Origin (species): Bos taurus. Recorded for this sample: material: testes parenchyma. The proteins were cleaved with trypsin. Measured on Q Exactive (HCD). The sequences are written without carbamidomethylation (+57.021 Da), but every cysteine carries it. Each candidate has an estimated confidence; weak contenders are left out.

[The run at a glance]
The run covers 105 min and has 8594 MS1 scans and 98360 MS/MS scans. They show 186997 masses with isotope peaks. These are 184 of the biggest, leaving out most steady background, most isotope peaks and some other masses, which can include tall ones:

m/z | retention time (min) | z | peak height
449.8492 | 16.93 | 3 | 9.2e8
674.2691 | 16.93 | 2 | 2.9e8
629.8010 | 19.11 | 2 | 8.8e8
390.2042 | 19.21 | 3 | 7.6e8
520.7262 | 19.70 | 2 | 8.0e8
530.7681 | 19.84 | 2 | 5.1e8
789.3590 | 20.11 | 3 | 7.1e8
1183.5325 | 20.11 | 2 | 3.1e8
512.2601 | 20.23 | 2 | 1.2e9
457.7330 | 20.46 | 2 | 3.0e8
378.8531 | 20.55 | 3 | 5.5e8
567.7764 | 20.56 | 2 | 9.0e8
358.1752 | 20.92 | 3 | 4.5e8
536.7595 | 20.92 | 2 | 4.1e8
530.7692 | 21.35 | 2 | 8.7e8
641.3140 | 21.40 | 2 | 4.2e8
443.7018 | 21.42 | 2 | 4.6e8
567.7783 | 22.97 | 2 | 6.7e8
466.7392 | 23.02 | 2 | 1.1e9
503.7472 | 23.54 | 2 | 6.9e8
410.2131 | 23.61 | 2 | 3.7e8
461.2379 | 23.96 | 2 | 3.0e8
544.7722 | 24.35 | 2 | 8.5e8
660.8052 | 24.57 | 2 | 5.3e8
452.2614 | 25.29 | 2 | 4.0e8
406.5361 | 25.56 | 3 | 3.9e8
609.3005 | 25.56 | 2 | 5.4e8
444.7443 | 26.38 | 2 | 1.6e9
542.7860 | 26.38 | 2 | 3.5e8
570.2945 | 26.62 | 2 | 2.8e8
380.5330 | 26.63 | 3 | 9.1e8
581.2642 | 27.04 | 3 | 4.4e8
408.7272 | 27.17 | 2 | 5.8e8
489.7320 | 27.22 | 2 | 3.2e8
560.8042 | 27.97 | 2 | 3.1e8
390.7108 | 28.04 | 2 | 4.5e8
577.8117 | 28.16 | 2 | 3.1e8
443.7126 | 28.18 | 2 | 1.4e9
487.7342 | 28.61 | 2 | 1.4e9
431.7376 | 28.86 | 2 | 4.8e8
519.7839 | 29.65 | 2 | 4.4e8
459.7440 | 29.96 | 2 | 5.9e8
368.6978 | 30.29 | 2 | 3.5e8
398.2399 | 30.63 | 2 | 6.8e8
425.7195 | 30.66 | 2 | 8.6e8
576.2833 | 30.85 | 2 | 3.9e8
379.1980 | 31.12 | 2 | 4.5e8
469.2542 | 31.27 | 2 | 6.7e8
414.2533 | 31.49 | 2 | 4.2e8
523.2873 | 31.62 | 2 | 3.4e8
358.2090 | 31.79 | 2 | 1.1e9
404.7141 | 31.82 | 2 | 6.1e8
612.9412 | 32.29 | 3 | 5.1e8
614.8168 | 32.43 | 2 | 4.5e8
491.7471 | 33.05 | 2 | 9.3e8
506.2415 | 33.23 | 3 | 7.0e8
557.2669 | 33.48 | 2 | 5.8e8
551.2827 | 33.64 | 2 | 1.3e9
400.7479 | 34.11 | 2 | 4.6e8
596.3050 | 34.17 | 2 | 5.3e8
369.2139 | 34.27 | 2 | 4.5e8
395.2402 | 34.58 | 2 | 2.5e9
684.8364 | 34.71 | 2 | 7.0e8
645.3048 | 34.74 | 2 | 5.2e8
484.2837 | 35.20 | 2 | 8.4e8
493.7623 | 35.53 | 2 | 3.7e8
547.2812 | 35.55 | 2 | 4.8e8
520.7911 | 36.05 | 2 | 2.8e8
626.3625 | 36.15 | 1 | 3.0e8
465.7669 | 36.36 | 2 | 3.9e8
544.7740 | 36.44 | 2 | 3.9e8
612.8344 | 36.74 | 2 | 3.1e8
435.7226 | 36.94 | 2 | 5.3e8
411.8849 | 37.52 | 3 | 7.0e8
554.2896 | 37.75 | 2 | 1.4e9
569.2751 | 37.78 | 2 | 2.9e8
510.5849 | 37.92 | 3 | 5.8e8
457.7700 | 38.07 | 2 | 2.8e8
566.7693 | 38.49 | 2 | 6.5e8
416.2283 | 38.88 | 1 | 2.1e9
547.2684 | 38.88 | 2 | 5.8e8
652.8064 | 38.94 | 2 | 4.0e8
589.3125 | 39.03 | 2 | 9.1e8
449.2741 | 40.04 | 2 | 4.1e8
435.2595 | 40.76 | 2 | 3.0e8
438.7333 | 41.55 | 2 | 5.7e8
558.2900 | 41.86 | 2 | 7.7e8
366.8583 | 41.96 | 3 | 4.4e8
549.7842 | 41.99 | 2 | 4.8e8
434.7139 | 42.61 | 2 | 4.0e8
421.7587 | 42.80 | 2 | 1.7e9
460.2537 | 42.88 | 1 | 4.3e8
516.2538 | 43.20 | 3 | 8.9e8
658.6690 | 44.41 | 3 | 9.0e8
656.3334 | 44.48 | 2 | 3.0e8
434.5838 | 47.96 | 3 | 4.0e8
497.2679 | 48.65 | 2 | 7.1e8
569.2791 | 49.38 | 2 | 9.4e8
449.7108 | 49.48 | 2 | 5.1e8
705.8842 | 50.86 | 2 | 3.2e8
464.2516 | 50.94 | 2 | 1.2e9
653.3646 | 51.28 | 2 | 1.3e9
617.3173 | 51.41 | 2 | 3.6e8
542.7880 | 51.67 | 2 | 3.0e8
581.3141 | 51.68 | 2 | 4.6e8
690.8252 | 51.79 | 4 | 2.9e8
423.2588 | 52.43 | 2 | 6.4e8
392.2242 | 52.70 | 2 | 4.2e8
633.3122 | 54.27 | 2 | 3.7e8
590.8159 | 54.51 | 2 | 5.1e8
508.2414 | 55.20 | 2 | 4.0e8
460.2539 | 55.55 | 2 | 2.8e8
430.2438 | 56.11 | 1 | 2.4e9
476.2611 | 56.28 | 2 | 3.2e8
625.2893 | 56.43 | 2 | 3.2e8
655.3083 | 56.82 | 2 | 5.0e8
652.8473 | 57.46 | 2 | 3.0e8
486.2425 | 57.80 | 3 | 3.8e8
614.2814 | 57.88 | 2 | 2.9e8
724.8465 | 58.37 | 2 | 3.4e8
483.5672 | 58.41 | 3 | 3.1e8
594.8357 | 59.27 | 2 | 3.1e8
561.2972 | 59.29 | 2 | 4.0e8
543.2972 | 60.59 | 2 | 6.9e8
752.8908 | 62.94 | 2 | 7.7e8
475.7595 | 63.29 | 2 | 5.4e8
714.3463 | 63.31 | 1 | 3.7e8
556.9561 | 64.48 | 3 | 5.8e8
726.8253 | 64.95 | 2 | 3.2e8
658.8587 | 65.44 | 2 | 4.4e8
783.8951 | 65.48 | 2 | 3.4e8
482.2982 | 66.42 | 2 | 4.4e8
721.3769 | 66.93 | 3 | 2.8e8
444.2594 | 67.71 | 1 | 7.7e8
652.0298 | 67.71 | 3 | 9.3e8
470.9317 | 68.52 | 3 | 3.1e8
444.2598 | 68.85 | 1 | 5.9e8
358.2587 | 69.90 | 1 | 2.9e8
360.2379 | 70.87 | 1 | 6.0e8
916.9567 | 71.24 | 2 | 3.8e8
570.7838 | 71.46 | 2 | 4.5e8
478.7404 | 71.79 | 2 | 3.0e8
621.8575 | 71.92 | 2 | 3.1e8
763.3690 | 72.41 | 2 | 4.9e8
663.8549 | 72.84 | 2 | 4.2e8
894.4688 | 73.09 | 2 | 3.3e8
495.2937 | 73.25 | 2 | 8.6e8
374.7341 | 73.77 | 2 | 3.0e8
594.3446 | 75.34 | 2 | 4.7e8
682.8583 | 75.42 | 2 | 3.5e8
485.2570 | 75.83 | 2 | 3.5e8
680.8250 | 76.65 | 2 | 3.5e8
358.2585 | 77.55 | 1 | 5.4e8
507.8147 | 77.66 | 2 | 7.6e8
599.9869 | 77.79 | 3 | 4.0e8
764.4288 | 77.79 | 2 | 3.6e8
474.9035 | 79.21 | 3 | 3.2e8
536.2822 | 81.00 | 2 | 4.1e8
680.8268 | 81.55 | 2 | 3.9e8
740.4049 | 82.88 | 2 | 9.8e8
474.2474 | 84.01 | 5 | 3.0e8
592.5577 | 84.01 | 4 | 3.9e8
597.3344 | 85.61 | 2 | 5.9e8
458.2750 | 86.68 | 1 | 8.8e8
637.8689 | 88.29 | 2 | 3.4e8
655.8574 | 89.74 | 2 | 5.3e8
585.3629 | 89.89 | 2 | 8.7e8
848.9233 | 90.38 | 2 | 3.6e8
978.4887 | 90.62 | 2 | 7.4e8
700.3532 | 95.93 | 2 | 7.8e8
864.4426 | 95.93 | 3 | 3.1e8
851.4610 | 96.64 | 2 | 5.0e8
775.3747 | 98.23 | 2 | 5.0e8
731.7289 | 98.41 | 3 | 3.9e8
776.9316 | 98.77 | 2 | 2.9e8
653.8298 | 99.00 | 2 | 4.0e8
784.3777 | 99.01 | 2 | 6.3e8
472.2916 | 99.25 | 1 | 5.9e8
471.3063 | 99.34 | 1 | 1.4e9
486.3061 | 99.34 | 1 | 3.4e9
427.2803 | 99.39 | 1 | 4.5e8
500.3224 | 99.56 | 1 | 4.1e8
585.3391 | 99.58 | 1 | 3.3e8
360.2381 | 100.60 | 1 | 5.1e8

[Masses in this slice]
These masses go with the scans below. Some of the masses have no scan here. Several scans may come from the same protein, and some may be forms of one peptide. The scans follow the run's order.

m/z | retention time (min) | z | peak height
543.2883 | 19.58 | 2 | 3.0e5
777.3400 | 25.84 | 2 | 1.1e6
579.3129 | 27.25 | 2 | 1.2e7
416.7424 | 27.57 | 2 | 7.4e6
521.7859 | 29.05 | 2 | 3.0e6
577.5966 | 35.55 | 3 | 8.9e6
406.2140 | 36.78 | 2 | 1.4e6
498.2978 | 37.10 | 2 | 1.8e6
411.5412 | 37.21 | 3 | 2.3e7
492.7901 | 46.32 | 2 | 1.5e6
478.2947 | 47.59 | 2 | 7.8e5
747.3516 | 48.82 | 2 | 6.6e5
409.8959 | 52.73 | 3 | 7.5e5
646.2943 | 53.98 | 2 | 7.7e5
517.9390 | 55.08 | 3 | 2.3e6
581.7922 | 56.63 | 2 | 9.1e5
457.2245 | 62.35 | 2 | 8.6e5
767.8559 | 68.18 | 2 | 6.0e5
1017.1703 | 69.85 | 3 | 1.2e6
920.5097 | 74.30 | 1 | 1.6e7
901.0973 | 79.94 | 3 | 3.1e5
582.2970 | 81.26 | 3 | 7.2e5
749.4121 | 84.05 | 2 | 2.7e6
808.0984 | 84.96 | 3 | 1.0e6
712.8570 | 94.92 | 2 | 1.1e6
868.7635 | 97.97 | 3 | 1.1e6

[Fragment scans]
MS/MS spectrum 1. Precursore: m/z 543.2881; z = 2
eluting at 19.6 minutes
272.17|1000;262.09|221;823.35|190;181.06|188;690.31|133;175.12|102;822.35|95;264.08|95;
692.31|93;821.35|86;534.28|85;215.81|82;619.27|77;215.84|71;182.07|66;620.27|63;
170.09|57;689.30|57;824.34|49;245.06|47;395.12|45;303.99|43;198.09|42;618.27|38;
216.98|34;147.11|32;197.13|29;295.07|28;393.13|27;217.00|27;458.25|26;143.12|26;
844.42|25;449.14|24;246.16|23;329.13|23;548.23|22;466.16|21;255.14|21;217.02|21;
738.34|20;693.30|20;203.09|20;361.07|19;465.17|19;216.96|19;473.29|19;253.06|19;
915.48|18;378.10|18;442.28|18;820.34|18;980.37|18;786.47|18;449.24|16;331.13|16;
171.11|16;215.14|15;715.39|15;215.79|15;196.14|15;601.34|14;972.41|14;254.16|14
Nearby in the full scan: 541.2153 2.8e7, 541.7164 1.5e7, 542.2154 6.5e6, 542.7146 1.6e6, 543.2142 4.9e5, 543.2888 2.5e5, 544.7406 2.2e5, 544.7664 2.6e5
Fragment assignments: y1 (175.12), y2 (246.16), y4 (473.29), y5 (601.34), y6 (715.39), y7 (844.42), precursor-18^2 (534.28)
Call: QLENQQVAR (prob. 0.90)

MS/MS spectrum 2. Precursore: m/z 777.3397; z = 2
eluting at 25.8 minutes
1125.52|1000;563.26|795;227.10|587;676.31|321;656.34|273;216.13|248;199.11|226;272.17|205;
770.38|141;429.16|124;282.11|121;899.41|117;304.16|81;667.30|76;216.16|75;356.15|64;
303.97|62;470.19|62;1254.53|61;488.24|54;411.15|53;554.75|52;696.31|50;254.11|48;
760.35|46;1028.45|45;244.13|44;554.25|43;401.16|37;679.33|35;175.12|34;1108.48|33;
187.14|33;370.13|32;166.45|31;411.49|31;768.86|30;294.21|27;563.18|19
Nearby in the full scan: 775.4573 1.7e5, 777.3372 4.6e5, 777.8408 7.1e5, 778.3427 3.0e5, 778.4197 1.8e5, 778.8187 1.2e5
Fragment assignments: y1 (175.12), y2 (272.17), y4 (488.24), y6 (656.34), y7 (770.38), y8 (899.41), y10 (1125.52), y10^2 (563.26), y12^2 (676.31), b4 (429.16), y10-18^2 (554.25), y10-17^2 (554.75), y12-18^2 (667.30), b3-18 (282.11), b4-18 (411.15), a4 (401.16), internal PE-28 (199.11), internal PE (227.10), internal EPE (356.15), internal PEEN (470.19)
Call: DSPEPEENPASEPR (prob. 0.99)

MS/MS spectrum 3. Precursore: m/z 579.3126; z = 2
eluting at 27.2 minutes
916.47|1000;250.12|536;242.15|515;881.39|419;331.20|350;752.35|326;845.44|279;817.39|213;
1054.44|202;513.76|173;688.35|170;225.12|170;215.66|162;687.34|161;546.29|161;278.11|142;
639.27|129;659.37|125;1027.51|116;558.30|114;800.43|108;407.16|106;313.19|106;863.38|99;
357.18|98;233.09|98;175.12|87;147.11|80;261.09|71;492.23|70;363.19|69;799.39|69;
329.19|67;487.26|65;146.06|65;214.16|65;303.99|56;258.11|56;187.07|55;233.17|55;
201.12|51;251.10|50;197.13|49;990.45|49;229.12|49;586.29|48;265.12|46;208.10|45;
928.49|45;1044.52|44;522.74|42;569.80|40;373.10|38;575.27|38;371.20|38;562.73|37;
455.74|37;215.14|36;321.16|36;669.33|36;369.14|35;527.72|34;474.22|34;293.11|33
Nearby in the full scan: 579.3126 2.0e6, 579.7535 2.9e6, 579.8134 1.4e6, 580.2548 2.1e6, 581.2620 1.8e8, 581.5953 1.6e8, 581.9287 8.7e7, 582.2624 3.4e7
Fragment assignments: y1 (147.11), y3 (331.20), y5 (546.29), y6 (659.37), y8 (845.44), y9 (916.47), b2 (242.15), b3 (313.19), y10-17 (1027.51), y10-18^2 (513.76), b2-17 (225.12), a2 (214.16), internal AGE (258.11), internal AGEI (371.20)
Call: IQAGEISQPSK (prob. 0.99)

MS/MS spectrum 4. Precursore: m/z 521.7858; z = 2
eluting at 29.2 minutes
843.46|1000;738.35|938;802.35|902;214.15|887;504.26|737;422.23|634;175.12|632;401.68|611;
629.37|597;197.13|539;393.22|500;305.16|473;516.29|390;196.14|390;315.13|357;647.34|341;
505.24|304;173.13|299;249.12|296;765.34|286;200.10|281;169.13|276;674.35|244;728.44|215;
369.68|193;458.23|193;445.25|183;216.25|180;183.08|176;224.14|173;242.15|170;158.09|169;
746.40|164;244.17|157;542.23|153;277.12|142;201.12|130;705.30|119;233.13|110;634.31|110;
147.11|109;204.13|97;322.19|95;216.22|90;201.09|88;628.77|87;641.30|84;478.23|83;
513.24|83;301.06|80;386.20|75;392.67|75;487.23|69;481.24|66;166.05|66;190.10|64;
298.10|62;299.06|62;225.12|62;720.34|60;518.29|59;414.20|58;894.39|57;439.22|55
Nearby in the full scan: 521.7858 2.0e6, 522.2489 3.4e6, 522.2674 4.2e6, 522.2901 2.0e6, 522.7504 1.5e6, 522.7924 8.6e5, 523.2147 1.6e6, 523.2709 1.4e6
Fragment assignments: y1 (175.12), y4 (445.25), y5 (516.29), y6 (629.37), y7 (728.44), y8 (843.46), b2 (200.10), b3 (315.13), b4 (414.20), y1-17 (158.09), b2-17 (183.08), b3-17 (298.10), a4 (386.20)
Call: AQDVLAAQAR (prob. 0.99)

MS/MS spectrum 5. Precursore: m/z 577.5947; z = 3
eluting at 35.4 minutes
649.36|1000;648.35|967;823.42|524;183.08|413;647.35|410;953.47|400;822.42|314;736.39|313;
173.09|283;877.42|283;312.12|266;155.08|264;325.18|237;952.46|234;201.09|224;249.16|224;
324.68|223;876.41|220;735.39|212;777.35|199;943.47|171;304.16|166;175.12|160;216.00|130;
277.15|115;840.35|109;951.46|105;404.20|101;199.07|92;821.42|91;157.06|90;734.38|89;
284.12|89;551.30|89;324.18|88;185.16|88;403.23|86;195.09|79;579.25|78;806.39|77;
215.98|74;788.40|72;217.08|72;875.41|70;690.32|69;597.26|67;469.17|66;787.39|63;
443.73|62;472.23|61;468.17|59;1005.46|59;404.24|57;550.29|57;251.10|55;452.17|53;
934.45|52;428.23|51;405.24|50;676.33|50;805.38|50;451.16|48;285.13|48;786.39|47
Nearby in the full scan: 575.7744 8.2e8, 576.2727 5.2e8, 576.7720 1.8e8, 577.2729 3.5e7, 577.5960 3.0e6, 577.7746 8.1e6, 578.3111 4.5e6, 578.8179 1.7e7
Fragment assignments: y4 (428.23), y6 (690.32), y7 (777.35), y9 (1005.46), b2 (195.09), b6 (597.26), b6-18 (579.25)
Call: GHTDSVEDISFDHSGK (prob. 0.85); alternatively GHTDSVQDISFDHSGK with an M+1 precursor (prob. 0.05)
More than one sequence is compatible with the scan.

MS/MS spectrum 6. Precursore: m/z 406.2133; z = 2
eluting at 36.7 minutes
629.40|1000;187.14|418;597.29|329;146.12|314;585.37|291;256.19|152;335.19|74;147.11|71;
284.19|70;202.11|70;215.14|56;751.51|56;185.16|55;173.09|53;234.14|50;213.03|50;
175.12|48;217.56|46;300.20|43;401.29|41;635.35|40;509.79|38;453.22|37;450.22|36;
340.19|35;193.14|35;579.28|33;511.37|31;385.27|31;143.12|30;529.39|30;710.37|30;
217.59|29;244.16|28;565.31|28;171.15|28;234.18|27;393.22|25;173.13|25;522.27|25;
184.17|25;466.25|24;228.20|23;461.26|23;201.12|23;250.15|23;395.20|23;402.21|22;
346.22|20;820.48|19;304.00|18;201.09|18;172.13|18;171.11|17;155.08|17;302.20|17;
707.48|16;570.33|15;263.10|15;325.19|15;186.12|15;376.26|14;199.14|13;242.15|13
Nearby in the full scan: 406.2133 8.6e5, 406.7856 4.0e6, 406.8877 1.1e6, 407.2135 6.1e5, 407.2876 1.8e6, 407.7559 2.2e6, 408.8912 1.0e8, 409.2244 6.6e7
Fragment assignments: y1 (147.11), y2 (234.14), y3 (335.19), y4 (450.22), y5 (597.29), y6 (710.37), b2 (215.14), y5-18 (579.28), a2 (187.14)
Call: TLFDTSK (prob. 0.99)

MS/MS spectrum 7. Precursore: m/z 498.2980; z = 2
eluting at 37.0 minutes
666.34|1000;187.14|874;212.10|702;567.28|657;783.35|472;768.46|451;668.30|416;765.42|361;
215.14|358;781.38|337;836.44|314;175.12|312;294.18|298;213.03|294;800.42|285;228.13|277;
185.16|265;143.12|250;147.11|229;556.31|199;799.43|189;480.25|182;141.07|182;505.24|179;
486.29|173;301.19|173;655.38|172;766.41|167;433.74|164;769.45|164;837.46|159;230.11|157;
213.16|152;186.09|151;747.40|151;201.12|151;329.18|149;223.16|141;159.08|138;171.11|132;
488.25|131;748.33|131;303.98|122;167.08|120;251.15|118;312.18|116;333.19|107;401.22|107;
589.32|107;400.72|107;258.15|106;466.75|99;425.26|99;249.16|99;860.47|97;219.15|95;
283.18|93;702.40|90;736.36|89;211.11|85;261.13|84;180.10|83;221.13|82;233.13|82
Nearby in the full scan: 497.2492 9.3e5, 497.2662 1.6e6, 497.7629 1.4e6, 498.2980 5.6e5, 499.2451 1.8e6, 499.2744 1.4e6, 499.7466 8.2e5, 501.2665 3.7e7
Fragment assignments: y1 (147.11), y6 (556.31), y7 (655.38), y8 (768.46), b2 (228.13), y2-17 (201.12), b2-17 (211.11)
Call: VQLVSGPPAK (prob. 0.90)
Likely co-fragmented peptide: GTAVVSGEFK, charge 2, m/z 497.76; its peaks: b2 (159.08), b3 (230.11), y2 (294.18), b4 (329.18), y4 (480.25), y5 (567.28), y6 (666.34), y7 (765.42)

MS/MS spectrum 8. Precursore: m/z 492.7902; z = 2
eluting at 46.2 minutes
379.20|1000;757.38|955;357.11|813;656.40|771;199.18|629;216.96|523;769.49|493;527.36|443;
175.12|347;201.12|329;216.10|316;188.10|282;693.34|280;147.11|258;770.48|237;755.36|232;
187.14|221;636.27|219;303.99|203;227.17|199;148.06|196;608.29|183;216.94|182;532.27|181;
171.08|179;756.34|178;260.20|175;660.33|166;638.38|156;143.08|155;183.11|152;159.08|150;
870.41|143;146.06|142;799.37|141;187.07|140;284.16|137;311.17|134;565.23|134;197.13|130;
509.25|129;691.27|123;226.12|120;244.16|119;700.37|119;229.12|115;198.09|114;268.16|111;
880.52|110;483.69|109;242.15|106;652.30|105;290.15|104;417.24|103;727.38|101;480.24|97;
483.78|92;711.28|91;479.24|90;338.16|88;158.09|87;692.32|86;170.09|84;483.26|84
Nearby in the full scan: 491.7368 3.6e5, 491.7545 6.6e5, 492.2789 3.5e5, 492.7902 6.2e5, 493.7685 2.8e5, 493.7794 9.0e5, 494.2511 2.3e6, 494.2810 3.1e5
Fragment assignments: y1 (147.11), y2 (260.20), y5 (527.36), y6 (656.40), y7 (769.49), b2 (216.10), y6-18 (638.38), b2-18 (198.09), b3-18 (311.17), a2 (188.10), internal GPI (268.16)
Call: NTIEGPIIK (prob. 0.99)

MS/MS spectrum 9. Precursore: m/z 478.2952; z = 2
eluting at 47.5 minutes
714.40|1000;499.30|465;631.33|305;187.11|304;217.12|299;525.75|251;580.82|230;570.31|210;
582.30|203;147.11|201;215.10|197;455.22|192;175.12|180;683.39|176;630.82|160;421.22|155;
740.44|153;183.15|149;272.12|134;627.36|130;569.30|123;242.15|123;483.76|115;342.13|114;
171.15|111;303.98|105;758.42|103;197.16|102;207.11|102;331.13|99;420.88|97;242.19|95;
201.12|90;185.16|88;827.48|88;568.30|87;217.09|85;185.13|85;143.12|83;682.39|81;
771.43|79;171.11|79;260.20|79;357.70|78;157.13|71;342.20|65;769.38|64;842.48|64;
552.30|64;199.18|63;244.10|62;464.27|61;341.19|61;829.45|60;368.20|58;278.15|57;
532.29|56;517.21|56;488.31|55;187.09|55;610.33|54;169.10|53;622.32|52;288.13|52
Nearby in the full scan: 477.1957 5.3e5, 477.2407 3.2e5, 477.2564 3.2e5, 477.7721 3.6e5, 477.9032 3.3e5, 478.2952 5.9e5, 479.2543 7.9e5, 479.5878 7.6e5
Fragment assignments: y1 (147.11), y2 (260.20), y4 (488.31), y6 (714.40), y6^2 (357.70), y7 (827.48), b2 (242.19)
Call: KIPEDILK (prob. 0.95)

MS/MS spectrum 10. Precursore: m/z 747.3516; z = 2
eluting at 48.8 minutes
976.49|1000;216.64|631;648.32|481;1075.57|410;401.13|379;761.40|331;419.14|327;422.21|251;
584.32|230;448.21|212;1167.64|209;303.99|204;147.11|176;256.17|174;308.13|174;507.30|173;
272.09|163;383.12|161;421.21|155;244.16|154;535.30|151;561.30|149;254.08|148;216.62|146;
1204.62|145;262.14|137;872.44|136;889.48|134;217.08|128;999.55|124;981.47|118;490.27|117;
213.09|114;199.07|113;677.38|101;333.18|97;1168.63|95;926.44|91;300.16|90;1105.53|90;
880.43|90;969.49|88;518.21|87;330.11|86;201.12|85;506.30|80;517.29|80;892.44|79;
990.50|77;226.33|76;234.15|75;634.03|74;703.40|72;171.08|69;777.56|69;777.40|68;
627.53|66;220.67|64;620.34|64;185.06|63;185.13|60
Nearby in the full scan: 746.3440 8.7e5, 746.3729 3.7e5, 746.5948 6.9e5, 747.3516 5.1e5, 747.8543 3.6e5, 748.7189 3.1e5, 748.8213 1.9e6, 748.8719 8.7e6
Fragment assignments: y1 (147.11), y2 (262.14), y3 (333.18), y4 (448.21), y5 (561.30), y6 (648.32), y7 (761.40), y8 (889.48), y9 (976.49), y10 (1075.57), y11 (1204.62), b4 (419.14), b5 (518.21), y8-17 (872.44), b2-18 (185.06), b3-18 (272.09), b4-18 (401.13), internal SE-18 (199.07), internal LS (201.12), internal SE (217.08), internal IDA (300.16)
Call: DSSEVSQLSIDADK (prob. 0.99)

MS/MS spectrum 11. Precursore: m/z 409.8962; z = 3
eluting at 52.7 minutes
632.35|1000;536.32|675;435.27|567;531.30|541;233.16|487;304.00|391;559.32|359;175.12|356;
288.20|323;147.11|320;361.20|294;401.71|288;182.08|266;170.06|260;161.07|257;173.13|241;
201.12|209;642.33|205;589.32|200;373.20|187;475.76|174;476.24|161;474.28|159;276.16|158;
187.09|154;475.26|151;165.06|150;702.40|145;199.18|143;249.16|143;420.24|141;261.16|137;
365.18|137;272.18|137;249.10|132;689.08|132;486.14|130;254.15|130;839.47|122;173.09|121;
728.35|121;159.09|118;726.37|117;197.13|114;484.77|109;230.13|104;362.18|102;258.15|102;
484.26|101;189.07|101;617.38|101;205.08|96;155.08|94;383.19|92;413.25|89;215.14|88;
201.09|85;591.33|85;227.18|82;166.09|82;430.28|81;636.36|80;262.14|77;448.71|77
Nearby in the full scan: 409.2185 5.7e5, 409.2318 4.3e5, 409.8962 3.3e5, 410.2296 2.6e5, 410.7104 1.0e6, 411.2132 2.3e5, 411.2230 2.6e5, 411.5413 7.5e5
Fragment assignments: y1 (147.11), y2 (276.16), y4 (476.24), y5 (589.32), y6 (702.40), y7 (839.47), y7^2 (420.24), y8^2 (484.26), b2 (261.16), y2-18 (258.15), y8-18^2 (475.26), y8-17^2 (475.76), a2 (233.16)
Call: FLQHLIAEEK (prob. 0.99)

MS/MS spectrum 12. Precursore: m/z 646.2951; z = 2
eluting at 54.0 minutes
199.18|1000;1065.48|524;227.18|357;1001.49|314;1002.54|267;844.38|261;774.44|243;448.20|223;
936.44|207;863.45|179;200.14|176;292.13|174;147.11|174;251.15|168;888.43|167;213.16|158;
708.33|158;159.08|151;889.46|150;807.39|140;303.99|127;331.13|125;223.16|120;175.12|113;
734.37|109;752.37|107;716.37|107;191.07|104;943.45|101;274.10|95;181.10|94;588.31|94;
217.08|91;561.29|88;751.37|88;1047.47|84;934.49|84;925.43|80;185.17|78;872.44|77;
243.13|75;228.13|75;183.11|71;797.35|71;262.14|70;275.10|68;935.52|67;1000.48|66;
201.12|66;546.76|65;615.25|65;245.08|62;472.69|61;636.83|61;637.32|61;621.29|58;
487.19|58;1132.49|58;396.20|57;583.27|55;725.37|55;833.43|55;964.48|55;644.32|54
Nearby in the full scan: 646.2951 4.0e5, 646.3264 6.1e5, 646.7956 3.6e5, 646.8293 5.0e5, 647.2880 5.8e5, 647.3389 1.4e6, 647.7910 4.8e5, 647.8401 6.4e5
Fragment assignments: y2 (191.07), y5 (448.20), b2 (251.15), b7 (844.38), b8 (943.45), b9 (1000.48), y3-18 (274.10), y4-18 (331.13), b3-18 (396.20), b8-18 (925.43), a2 (223.16)
Call: HIYSLDDVGTGD (prob. 0.90)
Likely co-fragmented peptide: LIEEVM[+15.9949]IGEDK, charge 2, m/z 646.33; its peaks: y1 (147.11), b2 (227.18), y2 (262.14), y5 (561.29), y7 (807.39), y8 (936.44), y9 (1065.48)

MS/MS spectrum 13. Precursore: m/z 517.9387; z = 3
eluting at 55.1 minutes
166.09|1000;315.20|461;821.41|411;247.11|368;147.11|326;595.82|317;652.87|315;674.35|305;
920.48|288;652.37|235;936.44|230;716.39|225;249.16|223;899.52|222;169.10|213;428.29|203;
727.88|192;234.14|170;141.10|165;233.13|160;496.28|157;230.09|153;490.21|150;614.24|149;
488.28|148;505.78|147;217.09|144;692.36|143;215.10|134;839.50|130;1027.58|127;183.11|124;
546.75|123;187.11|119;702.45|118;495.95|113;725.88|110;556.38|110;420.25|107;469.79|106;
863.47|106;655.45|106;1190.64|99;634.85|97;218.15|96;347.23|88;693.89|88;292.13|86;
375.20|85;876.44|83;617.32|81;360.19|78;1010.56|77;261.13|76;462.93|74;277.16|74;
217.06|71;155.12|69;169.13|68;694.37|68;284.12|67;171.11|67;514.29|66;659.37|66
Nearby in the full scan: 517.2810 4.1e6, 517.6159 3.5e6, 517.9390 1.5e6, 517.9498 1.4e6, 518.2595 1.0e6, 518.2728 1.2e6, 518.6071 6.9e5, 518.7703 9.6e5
Fragment assignments: y1 (147.11), y2 (234.14), y3 (347.23), y6 (702.45), y7 (839.50), y7^2 (420.25), y8^2 (469.79), y11^2 (634.85), y12^2 (692.36), y13^2 (727.88), b2 (169.10), b3 (284.12), b6 (614.24), b9^2 (490.21), b10^2 (546.75), a2 (141.10)
Call: PADSQDVHELLLSK (prob. 0.99)

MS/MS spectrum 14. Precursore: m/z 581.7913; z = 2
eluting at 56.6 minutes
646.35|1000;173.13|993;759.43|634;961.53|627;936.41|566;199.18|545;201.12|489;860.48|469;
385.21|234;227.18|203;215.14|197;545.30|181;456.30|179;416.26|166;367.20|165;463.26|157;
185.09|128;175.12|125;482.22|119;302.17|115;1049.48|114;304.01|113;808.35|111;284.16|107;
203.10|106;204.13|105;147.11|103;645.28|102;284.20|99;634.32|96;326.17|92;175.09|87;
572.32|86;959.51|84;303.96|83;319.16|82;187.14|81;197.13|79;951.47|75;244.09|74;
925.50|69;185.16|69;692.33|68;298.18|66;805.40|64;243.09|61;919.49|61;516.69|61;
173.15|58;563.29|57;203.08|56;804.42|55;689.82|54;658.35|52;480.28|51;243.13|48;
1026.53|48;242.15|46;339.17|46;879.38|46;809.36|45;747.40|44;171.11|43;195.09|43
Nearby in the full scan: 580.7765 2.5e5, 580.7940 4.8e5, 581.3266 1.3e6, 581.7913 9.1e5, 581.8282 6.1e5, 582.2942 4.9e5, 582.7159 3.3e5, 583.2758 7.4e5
Fragment assignments: y1 (147.11), y2 (204.13), y3 (319.16), y4 (482.22), y5 (645.28), y6 (808.35), y7 (879.38), y8 (936.41), y9 (1049.48), b2 (227.18), b3 (284.20), a2 (199.18), internal LGA (242.15)
Call: LLGAYYYDGK (prob. 0.99)
Likely co-fragmented peptide: SLTTITELQR, charge 2, m/z 581.33; its peaks: y1 (175.12), b2 (201.12), b3 (302.17), y3 (416.26), y4 (545.30), y5 (646.35), y6 (759.43), y7 (860.48), y8 (961.53)

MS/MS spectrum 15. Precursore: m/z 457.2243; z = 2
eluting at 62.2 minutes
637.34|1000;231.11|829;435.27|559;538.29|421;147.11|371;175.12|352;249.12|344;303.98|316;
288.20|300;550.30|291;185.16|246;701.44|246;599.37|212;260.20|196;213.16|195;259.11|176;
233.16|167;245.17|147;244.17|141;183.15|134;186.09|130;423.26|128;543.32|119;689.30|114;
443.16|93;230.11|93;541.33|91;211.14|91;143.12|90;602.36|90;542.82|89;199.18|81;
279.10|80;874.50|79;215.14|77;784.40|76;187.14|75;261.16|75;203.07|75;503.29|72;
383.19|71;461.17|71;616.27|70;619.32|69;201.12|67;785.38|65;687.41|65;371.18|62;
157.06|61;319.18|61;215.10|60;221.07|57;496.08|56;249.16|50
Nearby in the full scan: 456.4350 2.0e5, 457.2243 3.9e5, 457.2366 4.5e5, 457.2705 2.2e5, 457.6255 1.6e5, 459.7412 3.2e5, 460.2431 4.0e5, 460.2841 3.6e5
Fragment assignments: y1 (175.12), y2 (288.20), y3 (435.27), y4 (550.30), y5 (637.34), y6 (784.40), y5-18 (619.32), b2-18 (259.11), b4-18 (461.17), a2 (249.12)
Call: EFSDFIR (prob. 0.95)

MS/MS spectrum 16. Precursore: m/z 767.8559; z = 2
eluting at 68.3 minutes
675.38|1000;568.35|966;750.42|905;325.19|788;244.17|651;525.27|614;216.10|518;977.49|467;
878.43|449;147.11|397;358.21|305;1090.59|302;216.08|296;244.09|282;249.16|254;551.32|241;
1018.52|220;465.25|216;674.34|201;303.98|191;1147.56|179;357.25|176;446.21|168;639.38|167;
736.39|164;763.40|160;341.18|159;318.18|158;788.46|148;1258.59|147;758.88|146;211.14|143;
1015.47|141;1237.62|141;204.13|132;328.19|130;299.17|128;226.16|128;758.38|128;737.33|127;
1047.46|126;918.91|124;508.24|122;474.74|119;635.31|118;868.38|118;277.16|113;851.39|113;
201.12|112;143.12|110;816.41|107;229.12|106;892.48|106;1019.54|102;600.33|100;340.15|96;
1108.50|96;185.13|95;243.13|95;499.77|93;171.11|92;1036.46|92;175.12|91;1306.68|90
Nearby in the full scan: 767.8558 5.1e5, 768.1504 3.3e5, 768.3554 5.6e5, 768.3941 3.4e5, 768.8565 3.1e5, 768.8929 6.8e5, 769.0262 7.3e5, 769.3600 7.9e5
Fragment assignments: y1 (147.11), y2 (204.13), y3 (318.18), y4 (465.25), y6 (675.38), y9 (1018.52), y10 (1147.56), y11-18 (1258.59)
Call: GSNEEDDIPLFNGK (prob. 0.99)

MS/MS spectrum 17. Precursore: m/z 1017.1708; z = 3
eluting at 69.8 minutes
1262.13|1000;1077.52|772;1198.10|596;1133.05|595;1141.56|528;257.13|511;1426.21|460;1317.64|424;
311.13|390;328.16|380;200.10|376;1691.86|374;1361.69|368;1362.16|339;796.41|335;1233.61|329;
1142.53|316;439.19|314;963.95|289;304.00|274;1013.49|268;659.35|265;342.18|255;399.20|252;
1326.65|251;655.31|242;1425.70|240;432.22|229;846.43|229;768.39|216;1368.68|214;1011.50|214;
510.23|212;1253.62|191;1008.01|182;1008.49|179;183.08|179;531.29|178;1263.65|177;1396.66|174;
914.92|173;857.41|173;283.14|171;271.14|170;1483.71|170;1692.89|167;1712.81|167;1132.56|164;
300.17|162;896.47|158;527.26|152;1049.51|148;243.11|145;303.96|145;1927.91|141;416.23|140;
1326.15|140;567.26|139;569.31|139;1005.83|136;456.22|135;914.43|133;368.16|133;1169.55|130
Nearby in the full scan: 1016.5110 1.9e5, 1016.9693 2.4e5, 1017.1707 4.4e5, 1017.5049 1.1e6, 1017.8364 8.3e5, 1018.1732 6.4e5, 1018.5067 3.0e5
Fragment assignments: y3 (432.22), y4 (531.29), y5 (659.35), y6 (796.41), y11 (1368.68), y12 (1483.71), y14 (1712.81), y15^2 (914.43), y16^2 (963.95), y17^2 (1013.49), y19^2 (1077.52), y20^2 (1141.56), y21^2 (1198.10), y22^2 (1233.61), y23^2 (1262.13), y24^2 (1326.15), y25^2 (1361.69), y27^2 (1425.70), b2 (200.10), b3 (257.13), b4 (328.16), b5 (399.20), b6 (527.26), b8 (655.31), b9 (768.39), b10 (896.47), y20-18^2 (1132.56), y20-17^2 (1133.05), y23-17^2 (1253.62), y24-17^2 (1317.64), b2-17 (183.08), b4-17 (311.13), b6-17 (510.23), b7-17 (567.26), a4 (300.17), precursor-17^3 (1011.50), internal AAQ (271.14), y15^2 13C (914.92), y24^2 13C (1326.65), y27^2 13C (1426.21)
Call: AQGAAQGAIQGAVVDTQDTEQTLHQVQER (prob. 0.99)

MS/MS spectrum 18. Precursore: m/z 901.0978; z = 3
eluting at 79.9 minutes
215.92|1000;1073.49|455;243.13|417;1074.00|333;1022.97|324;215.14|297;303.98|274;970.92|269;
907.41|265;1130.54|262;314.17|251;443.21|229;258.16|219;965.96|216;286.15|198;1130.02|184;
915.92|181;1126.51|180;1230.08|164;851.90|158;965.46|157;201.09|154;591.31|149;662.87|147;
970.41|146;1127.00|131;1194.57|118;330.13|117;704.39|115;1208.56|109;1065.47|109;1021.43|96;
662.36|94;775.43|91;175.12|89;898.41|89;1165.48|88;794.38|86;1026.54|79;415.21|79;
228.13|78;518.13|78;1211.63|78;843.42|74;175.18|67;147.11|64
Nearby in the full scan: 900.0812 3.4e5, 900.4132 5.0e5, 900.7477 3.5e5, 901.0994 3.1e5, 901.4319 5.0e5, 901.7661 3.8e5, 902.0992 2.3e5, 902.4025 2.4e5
Fragment assignments: y1 (175.12), y5 (591.31), y6 (704.39), y7 (775.43), y9 (1026.54), y11 (1211.63), y14^2 (794.38), y15^2 (851.90), y16^2 (915.92), y17^2 (965.46), y18^2 (1022.97), y19^2 (1073.49), y20^2 (1130.02), y21^2 (1194.57), y22^2 (1230.08), b2 (243.13), b3 (314.17), b4 (443.21), y2-18 (286.15), y16-17^2 (907.41), a2 (215.14), internal EA (201.09), internal VQ (228.13), internal EAE (330.13)
Call: LEAELTDVQDDNFNANHALSSLER (prob. 0.99)

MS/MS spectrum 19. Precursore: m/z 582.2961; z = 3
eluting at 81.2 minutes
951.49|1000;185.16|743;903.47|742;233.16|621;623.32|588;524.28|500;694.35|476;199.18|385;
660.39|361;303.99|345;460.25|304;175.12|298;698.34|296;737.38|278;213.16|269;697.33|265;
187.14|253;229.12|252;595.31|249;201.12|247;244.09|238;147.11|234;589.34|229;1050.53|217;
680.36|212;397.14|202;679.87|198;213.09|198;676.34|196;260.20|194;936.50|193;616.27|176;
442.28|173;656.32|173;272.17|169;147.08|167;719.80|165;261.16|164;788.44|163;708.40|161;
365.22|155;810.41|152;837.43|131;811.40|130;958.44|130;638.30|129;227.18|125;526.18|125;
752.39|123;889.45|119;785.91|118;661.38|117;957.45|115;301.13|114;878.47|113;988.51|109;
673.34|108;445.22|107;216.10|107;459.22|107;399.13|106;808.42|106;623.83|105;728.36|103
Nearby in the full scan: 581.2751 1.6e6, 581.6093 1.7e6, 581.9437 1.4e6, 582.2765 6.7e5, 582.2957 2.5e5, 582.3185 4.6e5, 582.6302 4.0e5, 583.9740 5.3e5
Fragment assignments: y1 (147.11), y2 (260.20), y6 (752.39), y7 (889.45), y7^2 (445.22), y8 (988.51), y11^2 (623.32), y12^2 (679.87), y13^2 (737.38), y14^2 (785.91), y14^3 (524.28), a2 (147.08)
Call: SSPDLTGVVHAYEELK (prob. 0.90)

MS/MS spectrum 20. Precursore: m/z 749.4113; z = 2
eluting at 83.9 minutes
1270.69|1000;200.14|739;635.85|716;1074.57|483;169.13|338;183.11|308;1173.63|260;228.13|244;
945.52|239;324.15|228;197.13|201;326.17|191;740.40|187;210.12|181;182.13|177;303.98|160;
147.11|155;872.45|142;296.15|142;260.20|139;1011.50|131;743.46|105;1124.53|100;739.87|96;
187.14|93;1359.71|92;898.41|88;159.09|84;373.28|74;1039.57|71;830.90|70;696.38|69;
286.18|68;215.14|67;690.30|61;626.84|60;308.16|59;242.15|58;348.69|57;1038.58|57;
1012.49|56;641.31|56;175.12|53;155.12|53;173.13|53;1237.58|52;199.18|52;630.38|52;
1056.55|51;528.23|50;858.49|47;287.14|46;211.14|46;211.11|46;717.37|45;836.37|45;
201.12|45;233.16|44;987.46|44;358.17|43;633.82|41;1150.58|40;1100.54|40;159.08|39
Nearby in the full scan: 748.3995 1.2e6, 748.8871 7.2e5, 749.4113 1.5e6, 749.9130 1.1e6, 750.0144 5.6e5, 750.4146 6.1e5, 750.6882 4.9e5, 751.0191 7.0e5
Fragment assignments: y1 (147.11), y2 (260.20), y3 (373.28), y5 (630.38), y6 (743.46), y7 (858.49), y8 (945.52), y9 (1074.57), y10 (1173.63), y11 (1270.69), y11^2 (635.85), b2 (228.13), y9-18 (1056.55), y11-18^2 (626.84), b2-18 (210.12), b2-17 (211.11), b3-17 (308.16), a2 (200.14), precursor-18^2 (740.40), internal VP-28 (169.13), internal VP (197.13), internal LQ (242.15), internal PVE (326.17), internal PVESD (528.23), internal PVESDL (641.31)
Call: QVPVESDLQEIIK (prob. 0.99)

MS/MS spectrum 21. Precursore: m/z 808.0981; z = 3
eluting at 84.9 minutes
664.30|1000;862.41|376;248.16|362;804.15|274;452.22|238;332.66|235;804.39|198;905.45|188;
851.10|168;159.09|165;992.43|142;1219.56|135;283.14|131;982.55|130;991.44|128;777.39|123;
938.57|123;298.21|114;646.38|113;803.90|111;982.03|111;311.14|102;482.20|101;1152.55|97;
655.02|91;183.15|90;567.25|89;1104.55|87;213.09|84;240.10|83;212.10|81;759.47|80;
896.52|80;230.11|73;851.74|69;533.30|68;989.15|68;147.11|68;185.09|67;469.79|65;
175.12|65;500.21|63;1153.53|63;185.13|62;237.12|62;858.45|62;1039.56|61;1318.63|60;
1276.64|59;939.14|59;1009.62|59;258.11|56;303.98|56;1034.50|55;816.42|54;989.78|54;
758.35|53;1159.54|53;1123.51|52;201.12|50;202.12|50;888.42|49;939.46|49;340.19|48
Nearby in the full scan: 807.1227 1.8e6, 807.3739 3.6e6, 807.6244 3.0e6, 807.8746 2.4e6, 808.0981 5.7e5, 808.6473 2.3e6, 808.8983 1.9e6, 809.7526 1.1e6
Fragment assignments: none made
Call: unknown

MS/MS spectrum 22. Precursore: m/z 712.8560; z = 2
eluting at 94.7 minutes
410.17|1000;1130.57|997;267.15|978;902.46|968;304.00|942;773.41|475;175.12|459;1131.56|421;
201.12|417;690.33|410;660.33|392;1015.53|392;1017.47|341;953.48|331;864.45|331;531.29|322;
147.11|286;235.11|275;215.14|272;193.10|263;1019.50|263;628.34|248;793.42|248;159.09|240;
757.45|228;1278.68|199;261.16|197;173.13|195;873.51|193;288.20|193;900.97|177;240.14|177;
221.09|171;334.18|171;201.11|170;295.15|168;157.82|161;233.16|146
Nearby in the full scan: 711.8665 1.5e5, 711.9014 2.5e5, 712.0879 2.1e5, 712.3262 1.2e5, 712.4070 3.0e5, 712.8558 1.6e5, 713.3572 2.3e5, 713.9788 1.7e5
Fragment assignments: y1 (175.12), y4 (531.29), y5 (660.33), y6 (773.41), y7 (902.46), y8 (1015.53), y9 (1130.57), b2 (295.15), b3 (410.17), a2 (267.15)
Call: FFDIELENLER (prob. 0.99)

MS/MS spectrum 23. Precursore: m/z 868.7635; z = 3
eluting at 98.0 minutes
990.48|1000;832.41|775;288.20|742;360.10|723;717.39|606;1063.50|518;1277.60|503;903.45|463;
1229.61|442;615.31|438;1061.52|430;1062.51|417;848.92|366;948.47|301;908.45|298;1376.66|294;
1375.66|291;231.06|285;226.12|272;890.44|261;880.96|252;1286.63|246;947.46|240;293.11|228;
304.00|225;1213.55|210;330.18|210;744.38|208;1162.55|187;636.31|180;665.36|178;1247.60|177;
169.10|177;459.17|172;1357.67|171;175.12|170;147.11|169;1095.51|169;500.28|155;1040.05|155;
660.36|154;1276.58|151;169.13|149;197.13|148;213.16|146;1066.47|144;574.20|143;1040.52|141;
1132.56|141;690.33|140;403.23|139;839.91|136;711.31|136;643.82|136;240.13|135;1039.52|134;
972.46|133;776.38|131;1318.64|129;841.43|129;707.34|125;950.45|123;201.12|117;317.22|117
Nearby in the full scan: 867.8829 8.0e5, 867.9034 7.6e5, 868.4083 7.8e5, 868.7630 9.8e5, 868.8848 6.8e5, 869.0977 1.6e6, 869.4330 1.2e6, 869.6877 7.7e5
Fragment assignments: y1 (175.12), y2 (288.20), y3 (403.23), y6 (660.36), y7 (717.39), y8 (832.41), y9 (903.45), y10 (990.48), y11 (1061.52), y12 (1132.56), y13 (1229.61), y13^2 (615.31), y14 (1286.63), y14^2 (643.82), y15 (1357.67), y20^2 (848.92), b6 (665.36), b9 (908.45), b14 (1247.60), b15 (1318.64), b16 (1375.66), y10-18 (972.46), y20-18^2 (839.91), b3-18 (330.18), b9-18 (890.44), internal PA (169.10), internal SL (201.12), internal AGP (226.12), internal PAA (240.13), b16 13C (1376.66)
Call: FSLFGLGGEPGGGAAGPAASADGGTVDLR (prob. 0.99)

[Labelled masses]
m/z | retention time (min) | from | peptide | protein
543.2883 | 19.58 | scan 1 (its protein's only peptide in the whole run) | QLENQQVAR | PIGB (rests on one peptide)
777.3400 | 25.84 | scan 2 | DSPEPEENPASEPR | HEPACAM
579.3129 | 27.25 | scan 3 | IQAGEISQPSK | PYM1
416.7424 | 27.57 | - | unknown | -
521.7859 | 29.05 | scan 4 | AQDVLAAQAR | LAMB2
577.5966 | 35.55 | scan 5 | GHTDSVEDISFDHSGK | PAFAH1B1
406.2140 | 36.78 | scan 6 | TLFDTSK | SMCHD1
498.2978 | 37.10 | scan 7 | VQLVSGPPAK | SMCHD1
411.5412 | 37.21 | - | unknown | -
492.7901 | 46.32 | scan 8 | NTIEGPIIK | SMCHD1
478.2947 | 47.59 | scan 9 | KIPEDILK | BPNT2
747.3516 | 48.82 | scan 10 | DSSEVSQLSIDADK | STK10
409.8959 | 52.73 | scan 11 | FLQHLIAEEK | SMCHD1
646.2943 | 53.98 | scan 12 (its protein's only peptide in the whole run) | HIYSLDDVGTGD | RMI2 (rests on one peptide)
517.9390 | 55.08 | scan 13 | PADSQDVHELLLSK | SMCHD1
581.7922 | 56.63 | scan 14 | LLGAYYYDGK | STK10
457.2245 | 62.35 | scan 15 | EFSDFIR | SMCHD1
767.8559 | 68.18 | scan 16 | GSNEEDDIPLFNGK | SMCHD1
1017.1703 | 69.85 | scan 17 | AQGAAQGAIQGAVVDTQDTEQTLHQVQER | LAMB2
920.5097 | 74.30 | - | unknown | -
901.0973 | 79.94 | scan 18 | LEAELTDVQDDNFNANHALSSLER | LAMB2
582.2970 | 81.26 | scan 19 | SSPDLTGVVHAYEELK | TOM1L2
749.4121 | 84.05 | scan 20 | QVPVESDLQEIIK | STK4
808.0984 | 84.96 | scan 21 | unknown | -
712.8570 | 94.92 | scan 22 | FFDIELENLER | STK10
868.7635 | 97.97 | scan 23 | FSLFGLGGEPGGGAAGPAASADGGTVDLR | BPNT2

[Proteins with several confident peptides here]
- Scans 4, 17 and 18: 3 peptides of Laminin subunit beta-2 (LAMB2, E1BDK6). These scans cover residues 1283-1306, 1621-1649 and 1725-1734 of its 1802 residues.
- Scans 6, 7, 8, 11, 13, 15 and 16: 7 peptides of Structural maintenance of chromosomes flexible hinge domain-containing protein 1 (SMCHD1, A0AAA9RTW0). These scans cover residues 253-266, 302-311, 1237-1253, 1347-1355, 1540-1553 and 1638-1644 of its 2007 residues.
- Scans 9 and 23: 2 peptides of Golgi-resident adenosine 3',5'-bisphosphate 3'-phosphatase (BPNT2, A0A452DIR7). These scans cover residues 36-64 and 149-156 of its 359 residues.
- Scans 10, 14 and 22: 3 peptides of Serine/threonine-protein kinase 10 (STK10, E1BK52). These scans cover residues 96-105, 343-356 and 606-616 of its 966 residues.